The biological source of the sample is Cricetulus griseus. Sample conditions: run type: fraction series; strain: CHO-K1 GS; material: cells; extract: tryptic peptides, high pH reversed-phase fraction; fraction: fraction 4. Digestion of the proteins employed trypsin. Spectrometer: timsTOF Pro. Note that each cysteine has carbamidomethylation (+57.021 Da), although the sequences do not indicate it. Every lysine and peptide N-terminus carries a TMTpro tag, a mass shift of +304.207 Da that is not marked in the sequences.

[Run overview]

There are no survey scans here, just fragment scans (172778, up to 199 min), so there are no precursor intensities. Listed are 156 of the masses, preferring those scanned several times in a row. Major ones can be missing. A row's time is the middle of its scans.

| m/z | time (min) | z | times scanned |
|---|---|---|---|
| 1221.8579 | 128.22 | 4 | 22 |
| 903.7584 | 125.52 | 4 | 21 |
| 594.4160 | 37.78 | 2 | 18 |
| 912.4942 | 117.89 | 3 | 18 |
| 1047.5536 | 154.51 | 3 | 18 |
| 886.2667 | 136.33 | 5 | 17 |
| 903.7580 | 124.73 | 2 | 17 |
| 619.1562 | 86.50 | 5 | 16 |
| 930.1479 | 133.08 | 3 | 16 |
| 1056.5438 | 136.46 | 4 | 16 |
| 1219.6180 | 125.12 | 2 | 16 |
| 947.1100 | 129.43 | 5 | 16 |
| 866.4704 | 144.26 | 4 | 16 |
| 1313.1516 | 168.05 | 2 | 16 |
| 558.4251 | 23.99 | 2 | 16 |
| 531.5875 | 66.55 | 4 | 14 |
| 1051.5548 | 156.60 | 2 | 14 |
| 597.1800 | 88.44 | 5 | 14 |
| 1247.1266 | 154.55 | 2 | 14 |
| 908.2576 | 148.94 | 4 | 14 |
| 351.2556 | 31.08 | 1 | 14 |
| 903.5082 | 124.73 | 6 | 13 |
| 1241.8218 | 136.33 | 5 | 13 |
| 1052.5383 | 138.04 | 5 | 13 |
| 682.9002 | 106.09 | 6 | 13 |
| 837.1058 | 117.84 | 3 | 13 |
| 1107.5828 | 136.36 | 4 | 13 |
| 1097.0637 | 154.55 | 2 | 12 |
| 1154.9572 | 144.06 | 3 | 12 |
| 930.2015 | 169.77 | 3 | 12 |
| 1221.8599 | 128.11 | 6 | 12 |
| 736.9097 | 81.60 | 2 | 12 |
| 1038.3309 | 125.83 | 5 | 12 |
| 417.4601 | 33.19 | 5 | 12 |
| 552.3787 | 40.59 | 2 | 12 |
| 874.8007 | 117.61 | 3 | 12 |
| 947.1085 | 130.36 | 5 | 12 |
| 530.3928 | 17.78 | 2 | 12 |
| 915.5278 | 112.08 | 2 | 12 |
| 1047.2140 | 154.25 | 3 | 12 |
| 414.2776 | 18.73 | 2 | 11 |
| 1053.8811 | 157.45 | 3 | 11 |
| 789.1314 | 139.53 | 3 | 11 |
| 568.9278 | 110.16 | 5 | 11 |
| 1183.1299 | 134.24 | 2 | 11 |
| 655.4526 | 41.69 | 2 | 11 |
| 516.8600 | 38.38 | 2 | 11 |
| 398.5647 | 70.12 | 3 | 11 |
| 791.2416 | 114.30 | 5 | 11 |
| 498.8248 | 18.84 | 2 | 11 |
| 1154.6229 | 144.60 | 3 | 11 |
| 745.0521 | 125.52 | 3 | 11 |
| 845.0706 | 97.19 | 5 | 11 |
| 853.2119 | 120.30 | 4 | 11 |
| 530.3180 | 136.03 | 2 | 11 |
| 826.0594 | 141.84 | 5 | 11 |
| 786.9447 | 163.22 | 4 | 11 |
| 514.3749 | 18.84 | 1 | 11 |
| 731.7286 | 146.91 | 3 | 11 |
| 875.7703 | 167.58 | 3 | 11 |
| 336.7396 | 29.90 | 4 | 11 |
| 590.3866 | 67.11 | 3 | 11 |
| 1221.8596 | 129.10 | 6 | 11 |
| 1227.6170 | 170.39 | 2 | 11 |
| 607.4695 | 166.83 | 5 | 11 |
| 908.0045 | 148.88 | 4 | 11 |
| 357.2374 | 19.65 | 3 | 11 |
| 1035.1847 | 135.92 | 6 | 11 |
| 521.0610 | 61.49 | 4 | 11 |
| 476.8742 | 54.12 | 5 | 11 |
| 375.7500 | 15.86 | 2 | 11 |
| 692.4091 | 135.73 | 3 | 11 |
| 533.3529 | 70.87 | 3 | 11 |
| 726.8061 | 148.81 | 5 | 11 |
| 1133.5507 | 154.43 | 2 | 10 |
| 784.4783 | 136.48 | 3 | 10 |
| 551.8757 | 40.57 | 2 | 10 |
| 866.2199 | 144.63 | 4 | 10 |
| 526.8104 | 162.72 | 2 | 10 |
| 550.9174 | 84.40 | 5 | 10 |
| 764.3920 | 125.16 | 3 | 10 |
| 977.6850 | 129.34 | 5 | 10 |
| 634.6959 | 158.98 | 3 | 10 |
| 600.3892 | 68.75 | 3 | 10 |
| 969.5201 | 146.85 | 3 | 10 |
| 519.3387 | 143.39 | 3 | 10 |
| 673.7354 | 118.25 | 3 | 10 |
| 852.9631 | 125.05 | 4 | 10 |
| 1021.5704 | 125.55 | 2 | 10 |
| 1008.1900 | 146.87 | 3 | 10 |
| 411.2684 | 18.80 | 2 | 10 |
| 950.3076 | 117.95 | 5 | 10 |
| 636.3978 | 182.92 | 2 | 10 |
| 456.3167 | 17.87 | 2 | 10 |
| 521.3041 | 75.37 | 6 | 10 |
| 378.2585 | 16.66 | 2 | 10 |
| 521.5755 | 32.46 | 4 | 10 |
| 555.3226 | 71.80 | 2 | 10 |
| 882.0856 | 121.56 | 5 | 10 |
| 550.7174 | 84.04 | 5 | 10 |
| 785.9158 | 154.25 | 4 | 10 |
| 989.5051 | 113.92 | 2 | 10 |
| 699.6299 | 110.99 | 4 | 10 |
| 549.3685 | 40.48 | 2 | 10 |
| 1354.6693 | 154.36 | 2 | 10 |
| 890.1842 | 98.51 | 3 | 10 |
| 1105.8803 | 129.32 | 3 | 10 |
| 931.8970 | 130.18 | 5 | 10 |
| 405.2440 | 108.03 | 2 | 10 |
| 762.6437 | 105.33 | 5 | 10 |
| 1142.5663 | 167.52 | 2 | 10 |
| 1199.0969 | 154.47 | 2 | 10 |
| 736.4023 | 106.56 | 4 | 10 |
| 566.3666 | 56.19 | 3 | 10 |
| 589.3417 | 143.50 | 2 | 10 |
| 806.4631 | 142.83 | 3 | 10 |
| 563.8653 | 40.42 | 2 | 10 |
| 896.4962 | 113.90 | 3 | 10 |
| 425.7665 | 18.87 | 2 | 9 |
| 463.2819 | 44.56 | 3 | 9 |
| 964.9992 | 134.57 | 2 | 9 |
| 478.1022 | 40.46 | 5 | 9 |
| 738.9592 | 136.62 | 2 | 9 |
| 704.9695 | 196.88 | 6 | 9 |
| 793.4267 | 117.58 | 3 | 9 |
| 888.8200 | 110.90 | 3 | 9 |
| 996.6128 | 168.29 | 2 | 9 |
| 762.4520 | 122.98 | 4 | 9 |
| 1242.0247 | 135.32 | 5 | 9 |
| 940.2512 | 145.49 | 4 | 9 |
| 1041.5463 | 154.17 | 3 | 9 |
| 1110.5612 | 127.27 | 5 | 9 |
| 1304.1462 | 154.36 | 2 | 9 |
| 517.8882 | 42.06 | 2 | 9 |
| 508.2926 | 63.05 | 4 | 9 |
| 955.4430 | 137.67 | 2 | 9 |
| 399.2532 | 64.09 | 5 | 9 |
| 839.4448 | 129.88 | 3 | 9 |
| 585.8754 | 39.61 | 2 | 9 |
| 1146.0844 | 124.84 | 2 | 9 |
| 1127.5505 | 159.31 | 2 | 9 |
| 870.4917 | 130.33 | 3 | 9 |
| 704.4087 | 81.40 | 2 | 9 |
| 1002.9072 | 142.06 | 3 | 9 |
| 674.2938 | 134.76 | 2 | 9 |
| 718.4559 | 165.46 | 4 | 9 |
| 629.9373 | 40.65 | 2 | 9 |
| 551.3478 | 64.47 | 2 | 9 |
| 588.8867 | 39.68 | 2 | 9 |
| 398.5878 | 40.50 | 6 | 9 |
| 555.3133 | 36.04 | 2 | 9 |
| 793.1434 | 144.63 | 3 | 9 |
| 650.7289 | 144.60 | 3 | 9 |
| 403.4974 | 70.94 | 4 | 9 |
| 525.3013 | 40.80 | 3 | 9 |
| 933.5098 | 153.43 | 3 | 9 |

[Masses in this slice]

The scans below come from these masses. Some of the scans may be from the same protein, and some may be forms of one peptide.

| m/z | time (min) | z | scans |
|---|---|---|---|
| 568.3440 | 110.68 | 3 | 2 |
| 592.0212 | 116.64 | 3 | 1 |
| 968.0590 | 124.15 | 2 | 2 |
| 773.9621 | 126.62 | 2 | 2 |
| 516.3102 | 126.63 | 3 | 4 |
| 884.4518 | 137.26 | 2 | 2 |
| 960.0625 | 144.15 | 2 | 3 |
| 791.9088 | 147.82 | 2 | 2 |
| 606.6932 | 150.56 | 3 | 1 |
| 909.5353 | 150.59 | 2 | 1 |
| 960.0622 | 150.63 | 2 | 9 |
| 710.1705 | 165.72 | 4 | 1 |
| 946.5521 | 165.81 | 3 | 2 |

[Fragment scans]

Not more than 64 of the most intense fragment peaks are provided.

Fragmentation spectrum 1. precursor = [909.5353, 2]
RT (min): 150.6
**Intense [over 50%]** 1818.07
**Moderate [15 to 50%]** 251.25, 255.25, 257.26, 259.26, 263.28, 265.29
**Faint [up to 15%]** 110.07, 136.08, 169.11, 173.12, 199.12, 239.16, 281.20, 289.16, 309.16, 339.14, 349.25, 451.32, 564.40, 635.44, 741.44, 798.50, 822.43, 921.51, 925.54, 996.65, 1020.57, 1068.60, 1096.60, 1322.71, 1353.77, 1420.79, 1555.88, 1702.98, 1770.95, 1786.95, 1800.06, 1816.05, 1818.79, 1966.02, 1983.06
Proposed sequence: VTAMDVVYALK
P(correct): 90%
From: Histone H4 (I79_012827, G3HPV6)
Explained peaks:
- y1, 451.32
- y2, 564.40
- y3, 635.44
- y4, 798.50
- b5, 822.43
- b6, 921.51
- y6, 996.65
- b7, 1020.57
- precursor, 1818.07

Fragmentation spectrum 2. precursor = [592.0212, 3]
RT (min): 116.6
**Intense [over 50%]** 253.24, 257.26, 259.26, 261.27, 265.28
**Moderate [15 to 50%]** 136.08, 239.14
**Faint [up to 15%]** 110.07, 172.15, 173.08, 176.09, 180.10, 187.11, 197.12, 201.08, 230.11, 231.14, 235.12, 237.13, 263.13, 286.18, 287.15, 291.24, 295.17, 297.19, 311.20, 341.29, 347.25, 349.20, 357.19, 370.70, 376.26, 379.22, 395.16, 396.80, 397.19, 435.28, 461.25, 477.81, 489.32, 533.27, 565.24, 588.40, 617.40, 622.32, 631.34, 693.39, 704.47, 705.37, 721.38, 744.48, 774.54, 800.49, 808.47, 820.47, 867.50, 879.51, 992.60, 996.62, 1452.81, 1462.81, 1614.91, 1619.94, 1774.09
Proposed sequence: no reliable match

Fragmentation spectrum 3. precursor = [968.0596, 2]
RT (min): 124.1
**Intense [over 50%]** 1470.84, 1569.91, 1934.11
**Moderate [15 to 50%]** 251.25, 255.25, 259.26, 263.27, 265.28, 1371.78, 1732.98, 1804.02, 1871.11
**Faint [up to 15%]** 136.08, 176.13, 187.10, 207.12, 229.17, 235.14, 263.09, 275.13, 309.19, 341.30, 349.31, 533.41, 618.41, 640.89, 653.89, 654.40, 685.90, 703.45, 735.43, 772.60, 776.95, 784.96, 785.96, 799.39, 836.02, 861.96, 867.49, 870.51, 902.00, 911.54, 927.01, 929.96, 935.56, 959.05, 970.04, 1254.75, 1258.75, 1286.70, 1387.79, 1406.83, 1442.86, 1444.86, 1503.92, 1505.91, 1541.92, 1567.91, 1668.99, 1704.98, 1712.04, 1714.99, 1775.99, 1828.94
Proposed sequence: unknown

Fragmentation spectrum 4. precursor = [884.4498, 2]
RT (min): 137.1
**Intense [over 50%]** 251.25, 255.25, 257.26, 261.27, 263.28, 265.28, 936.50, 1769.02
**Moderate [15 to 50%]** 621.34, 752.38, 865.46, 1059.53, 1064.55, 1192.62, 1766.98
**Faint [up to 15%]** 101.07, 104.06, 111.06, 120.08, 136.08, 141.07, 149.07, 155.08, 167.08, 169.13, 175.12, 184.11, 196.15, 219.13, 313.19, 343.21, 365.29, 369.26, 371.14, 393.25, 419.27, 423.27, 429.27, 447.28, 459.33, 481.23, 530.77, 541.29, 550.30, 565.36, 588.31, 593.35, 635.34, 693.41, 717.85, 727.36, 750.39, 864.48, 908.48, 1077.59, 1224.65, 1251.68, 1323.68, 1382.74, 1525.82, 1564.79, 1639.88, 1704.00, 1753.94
Proposed sequence: NMAMLAQQMQLAN
P(correct): 99%
From: Muscleblind-like protein 1 isoform X3 (Mbnl1, A0A9J7F0V1)
Explained peaks:
- Imm-Q, 101.07
- Imm-M, 104.06
- int LAQ, 313.19
- b2, 550.30
- a3, 593.35
- b3, 621.34
- b4, 752.38
- b5, 865.46
- b6, 936.50
- b7, 1064.55
- b8, 1192.62
- b11, 1564.79

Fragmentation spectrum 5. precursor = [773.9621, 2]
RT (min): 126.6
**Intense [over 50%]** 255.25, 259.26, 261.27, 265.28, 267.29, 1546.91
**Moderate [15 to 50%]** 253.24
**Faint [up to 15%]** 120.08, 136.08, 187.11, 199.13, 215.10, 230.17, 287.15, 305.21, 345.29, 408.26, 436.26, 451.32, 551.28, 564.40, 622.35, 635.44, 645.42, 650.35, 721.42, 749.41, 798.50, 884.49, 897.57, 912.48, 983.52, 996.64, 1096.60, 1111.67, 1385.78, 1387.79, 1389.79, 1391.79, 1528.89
Relative to scan 1, the neutral mass is about 271.15 Da lighter. Shared peaks include scan 1's y1, y2, y3, y4 and y6. Shifted by that mass: scan 1's b5 to 551.28 (b2 here), b6 to 650.35 (b3 here), b7 to 749.41 (b4 here).
Proposed sequence: MDVVYALK
P(correct): 99%
From: Histone H4 (I79_012827, G3HPV6)
Explained peaks:
- Imm-Y, 136.08
- intact tag, 305.21
- a1, 408.26
- b1, 436.26
- y1, 451.32
- b2, 551.28
- y2, 564.40
- a3, 622.35
- y3, 635.44
- b3, 650.35
- a4, 721.42
- b4, 749.41
- y4, 798.50
- a5, 884.49
- y5, 897.57
- b5, 912.48
- b6, 983.52
- y6, 996.64
- b7, 1096.60
- y7, 1111.67
- precursor, 1546.91

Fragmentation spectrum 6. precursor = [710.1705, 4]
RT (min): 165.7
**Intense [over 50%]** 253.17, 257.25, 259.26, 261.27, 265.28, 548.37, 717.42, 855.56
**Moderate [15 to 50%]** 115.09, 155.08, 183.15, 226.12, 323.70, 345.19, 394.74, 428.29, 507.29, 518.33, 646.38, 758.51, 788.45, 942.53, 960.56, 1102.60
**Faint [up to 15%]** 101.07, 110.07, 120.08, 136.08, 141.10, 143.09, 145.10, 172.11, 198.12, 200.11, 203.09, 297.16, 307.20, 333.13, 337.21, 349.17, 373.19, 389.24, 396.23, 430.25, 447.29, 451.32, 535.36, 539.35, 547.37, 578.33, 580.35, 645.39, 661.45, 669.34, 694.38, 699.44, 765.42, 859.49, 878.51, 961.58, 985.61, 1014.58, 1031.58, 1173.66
Proposed sequence: AAAQAAATAAAMGIPQAVLPPLPK
P(correct): 99%
From: Muscleblind-like protein 1 isoform X3 (Mbnl1, A0A9J7F0V1)
Explained peaks:
- Imm-Q, 101.07
- int GIPQ, 396.23
- y5²⁺, 428.29
- b2, 447.29
- y1, 451.32
- b3, 518.33
- y2, 548.37
- b4, 646.38
- y3, 661.45
- b5, 717.42
- y4, 758.51
- b6, 788.45
- y5, 855.56
- b7, 859.49
- b8-H2O, 942.53
- b9, 1031.58
- b10, 1102.60
- b11, 1173.66

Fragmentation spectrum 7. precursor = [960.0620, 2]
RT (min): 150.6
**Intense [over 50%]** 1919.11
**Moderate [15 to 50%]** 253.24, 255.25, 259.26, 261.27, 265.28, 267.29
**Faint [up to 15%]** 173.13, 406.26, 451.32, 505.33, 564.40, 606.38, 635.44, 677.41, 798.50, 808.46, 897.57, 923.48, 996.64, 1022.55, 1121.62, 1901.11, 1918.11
Against scan 1, the neutral mass is about 101.05 Da heavier. The peaks in common include that scan's y1, y2, y3, y4 and y6. Shifted by that mass: scan 1's b5 to 923.48 (b6 here), b6 to 1022.55 (b7 here), b7 to 1121.62 (b8 here).
Proposed sequence: TVTAMDVVYALK
P(correct): 90%
From: Histone H4 (I79_012827, G3HPV6)
Explained peaks:
- b1, 406.26
- y1, 451.32
- b2, 505.33
- y2, 564.40
- b3, 606.38
- y3, 635.44
- b4, 677.41
- y4, 798.50
- b5, 808.46
- y5, 897.57
- b6, 923.48
- y6, 996.64
- b7, 1022.55
- b8, 1121.62
- precursor, 1919.11

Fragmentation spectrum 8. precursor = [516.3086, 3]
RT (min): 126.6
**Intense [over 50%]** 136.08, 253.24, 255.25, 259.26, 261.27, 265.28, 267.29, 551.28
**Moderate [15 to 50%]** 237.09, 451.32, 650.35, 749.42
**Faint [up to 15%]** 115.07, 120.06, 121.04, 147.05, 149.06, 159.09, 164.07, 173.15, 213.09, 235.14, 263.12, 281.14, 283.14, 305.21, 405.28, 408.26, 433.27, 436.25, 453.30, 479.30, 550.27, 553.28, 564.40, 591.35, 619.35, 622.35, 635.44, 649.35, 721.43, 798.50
The same neutral mass as scan 5, in a different charge state and at about the same time. Shared peaks include scan 5's b1, b2, b3, b4, y1, y2, y3 and y4.
Proposed sequence: MDVVYALK
P(correct): 99%
From: Histone H4 (I79_012827, G3HPV6)
Explained peaks:
- Imm-Y, 136.08
- intact tag, 305.21
- a1, 408.26
- b1, 436.25
- y1, 451.32
- b2, 551.28
- y2, 564.40
- a3, 622.35
- y3, 635.44
- b3, 650.35
- a4, 721.43
- b4, 749.42
- y4, 798.50

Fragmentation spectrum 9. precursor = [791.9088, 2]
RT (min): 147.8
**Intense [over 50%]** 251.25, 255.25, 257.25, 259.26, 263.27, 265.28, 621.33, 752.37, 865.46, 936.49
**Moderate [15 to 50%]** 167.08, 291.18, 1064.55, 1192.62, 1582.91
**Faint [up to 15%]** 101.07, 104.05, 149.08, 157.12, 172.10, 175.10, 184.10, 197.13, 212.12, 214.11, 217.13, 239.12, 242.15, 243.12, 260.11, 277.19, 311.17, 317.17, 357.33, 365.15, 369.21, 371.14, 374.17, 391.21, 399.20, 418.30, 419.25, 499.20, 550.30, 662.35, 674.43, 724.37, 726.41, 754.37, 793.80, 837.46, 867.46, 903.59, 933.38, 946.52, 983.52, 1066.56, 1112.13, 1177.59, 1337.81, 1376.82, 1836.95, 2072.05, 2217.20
Relative to scan 4, the neutral mass is about 185.08 Da lighter. Shared peaks include that scan's b2, b3, b4, b5, b6, b7 and b8.
Proposed sequence: NMAMLAQQMQL
P(correct): 99%
From: Muscleblind-like protein 1 isoform X3 (Mbnl1, A0A9J7F0V1)
Explained peaks:
- Imm-Q, 101.07
- Imm-M, 104.05
- y3-NH3, 374.17
- b2, 550.30
- b3, 621.33
- b4, 752.37
- b5, 865.46
- b6, 936.49
- b7, 1064.55
- b8, 1192.62

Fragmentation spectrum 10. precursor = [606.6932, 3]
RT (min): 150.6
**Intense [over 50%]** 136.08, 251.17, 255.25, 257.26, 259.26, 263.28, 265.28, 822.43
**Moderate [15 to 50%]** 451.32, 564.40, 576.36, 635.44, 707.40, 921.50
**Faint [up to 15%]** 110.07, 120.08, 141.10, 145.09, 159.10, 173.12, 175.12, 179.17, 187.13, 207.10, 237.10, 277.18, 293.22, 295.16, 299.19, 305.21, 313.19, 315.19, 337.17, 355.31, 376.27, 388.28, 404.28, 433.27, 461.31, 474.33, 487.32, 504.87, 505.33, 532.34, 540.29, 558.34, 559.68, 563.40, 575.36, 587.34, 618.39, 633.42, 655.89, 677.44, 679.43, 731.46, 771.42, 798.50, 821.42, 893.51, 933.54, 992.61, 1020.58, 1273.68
The same neutral mass as scan 1, in a different charge state and at about the same time. Recurring here: scan 1's b5, b6, b7, y1, y2, y3 and y4.
Proposed sequence: VTAMDVVYALK
P(correct): 99%
From: Histone H4 (I79_012827, G3HPV6)
Explained peaks:
- Imm-Y, 136.08
- intact tag, 305.21
- b1, 404.28
- y1, 451.32
- b2-H2O, 487.32
- b2, 505.33
- y2, 564.40
- b3, 576.36
- y3, 635.44
- b4, 707.40
- y4, 798.50
- b5, 822.43
- a6, 893.51
- b6, 921.50
- b7, 1020.58

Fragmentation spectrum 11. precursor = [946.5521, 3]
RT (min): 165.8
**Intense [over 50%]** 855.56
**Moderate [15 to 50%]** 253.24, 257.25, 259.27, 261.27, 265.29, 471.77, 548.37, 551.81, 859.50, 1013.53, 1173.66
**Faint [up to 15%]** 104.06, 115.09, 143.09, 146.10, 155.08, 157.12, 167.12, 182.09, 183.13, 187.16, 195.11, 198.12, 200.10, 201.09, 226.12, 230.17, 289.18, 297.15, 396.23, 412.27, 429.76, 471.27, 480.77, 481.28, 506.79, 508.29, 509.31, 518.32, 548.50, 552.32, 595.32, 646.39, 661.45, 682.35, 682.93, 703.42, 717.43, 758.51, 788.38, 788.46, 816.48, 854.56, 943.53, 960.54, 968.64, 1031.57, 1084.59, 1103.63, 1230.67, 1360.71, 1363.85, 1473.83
Same neutral mass as scan 6, in a different charge state and at about the same time. Shared peaks include that scan's b6, b7, b9, b11, y2, y3, y4 and y5.
Proposed sequence: AAAQAAATAAAMGIPQAVLPPLPK
P(correct): 99%
From: Muscleblind-like protein 1 isoform X3 (Mbnl1, A0A9J7F0V1)
Explained peaks:
- int PQA, 297.15
- int GIPQ, 396.23
- int PQAVL, 509.31
- b3, 518.32
- y2, 548.37
- b4, 646.39
- y3, 661.45
- b5, 717.43
- y4, 758.51
- b6, 788.46
- y5, 855.56
- b7, 859.50
- b8-NH3, 943.53
- b8, 960.54
- y6, 968.64
- b9, 1031.57
- b10-H2O, 1084.59
- b11, 1173.66
- y10, 1363.85

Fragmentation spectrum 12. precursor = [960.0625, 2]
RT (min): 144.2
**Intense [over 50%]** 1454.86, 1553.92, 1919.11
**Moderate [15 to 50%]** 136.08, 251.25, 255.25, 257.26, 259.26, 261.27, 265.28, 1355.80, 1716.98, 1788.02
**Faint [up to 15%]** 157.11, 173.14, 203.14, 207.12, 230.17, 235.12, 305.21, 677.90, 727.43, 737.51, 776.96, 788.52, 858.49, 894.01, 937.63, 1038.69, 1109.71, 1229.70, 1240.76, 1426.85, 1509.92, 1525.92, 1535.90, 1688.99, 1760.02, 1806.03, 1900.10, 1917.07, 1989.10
Proposed sequence: KTVTAMDVVYAL
P(correct): 99%
From: Histone H4 (I79_012827, G3HPV6)
Explained peaks:
- Imm-Y, 136.08
- y2, 203.14
- intact tag, 305.21
- b1, 737.51
- b3, 937.63
- b4, 1038.69
- b5, 1109.71
- b6, 1240.76
- b7, 1355.80
- a8, 1426.85
- b8, 1454.86
- a9, 1525.92
- b9-H2O, 1535.90
- b9, 1553.92
- a10, 1688.99
- b10, 1716.98
- a11, 1760.02
- b11, 1788.02
- precursor, 1919.11

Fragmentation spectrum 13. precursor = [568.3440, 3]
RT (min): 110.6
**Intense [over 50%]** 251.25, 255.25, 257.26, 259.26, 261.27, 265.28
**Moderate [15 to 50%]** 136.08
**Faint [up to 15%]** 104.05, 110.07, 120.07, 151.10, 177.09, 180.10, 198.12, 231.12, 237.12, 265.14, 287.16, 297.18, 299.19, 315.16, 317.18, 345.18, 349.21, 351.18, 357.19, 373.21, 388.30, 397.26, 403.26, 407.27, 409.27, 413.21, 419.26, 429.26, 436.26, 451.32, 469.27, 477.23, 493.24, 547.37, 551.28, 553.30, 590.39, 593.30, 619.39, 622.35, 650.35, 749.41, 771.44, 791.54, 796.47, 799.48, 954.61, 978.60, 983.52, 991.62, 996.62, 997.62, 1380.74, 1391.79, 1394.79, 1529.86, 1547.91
Against scan 5, this peptide measures about 156.10 Da heavier. Recurring here: that scan's b1, b2, b3, b4 and b6. Shifted by that mass: that scan's y3 to 791.54 (y4 here), y4 to 954.61 (y5 here).
Proposed sequence: MDVVYALKR
P(correct): 75%
From: Histone H4 (I79_012827, G3HPV6), if the peptide is right
Explained peaks:
- Imm-M, 104.05
- Imm-Y, 136.08
- b1, 436.26
- b2, 551.28
- y2-NH3, 590.39
- a3, 622.35
- b3, 650.35
- b4, 749.41
- y4, 791.54
- y5, 954.61
- b6, 983.52

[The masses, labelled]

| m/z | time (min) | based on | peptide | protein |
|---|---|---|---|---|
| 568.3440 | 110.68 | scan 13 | MDVVYALKR (uncertain) | Histone H4 (G3HPV6), if the peptide is right |
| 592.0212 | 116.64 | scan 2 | unknown | - |
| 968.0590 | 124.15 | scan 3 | unknown | - |
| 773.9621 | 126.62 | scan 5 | MDVVYALK | Histone H4 (G3HPV6) |
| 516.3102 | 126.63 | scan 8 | MDVVYALK | Histone H4 (G3HPV6) |
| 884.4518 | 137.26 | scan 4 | NMAMLAQQMQLAN | Mbnl1 |
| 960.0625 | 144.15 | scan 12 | KTVTAMDVVYAL | Histone H4 (G3HPV6) |
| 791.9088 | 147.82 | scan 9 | NMAMLAQQMQL | Mbnl1 |
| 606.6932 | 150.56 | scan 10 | VTAMDVVYALK | Histone H4 (G3HPV6) |
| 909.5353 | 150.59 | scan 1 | VTAMDVVYALK | Histone H4 (G3HPV6) |
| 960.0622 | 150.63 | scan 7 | TVTAMDVVYALK | Histone H4 (G3HPV6) |
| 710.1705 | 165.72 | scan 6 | AAAQAAATAAAMGIPQAVLPPLPK | Mbnl1 |
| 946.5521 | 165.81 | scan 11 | AAAQAAATAAAMGIPQAVLPPLPK | Mbnl1 |

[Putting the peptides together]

- Scans 1, 5, 7, 8, 10 and 12: 4 peptides of Histone H4 (I79_012827, G3HPV6). These scans cover residues 239-251 of its 262 residues. Scan 13 may belong here too.
- Scans 4, 6, 9 and 11: 3 peptides of Muscleblind-like protein 1 isoform X3 (Mbnl1, A0A9J7F0V1). These scans cover residues 92-104 and 294-317 of its 418 residues.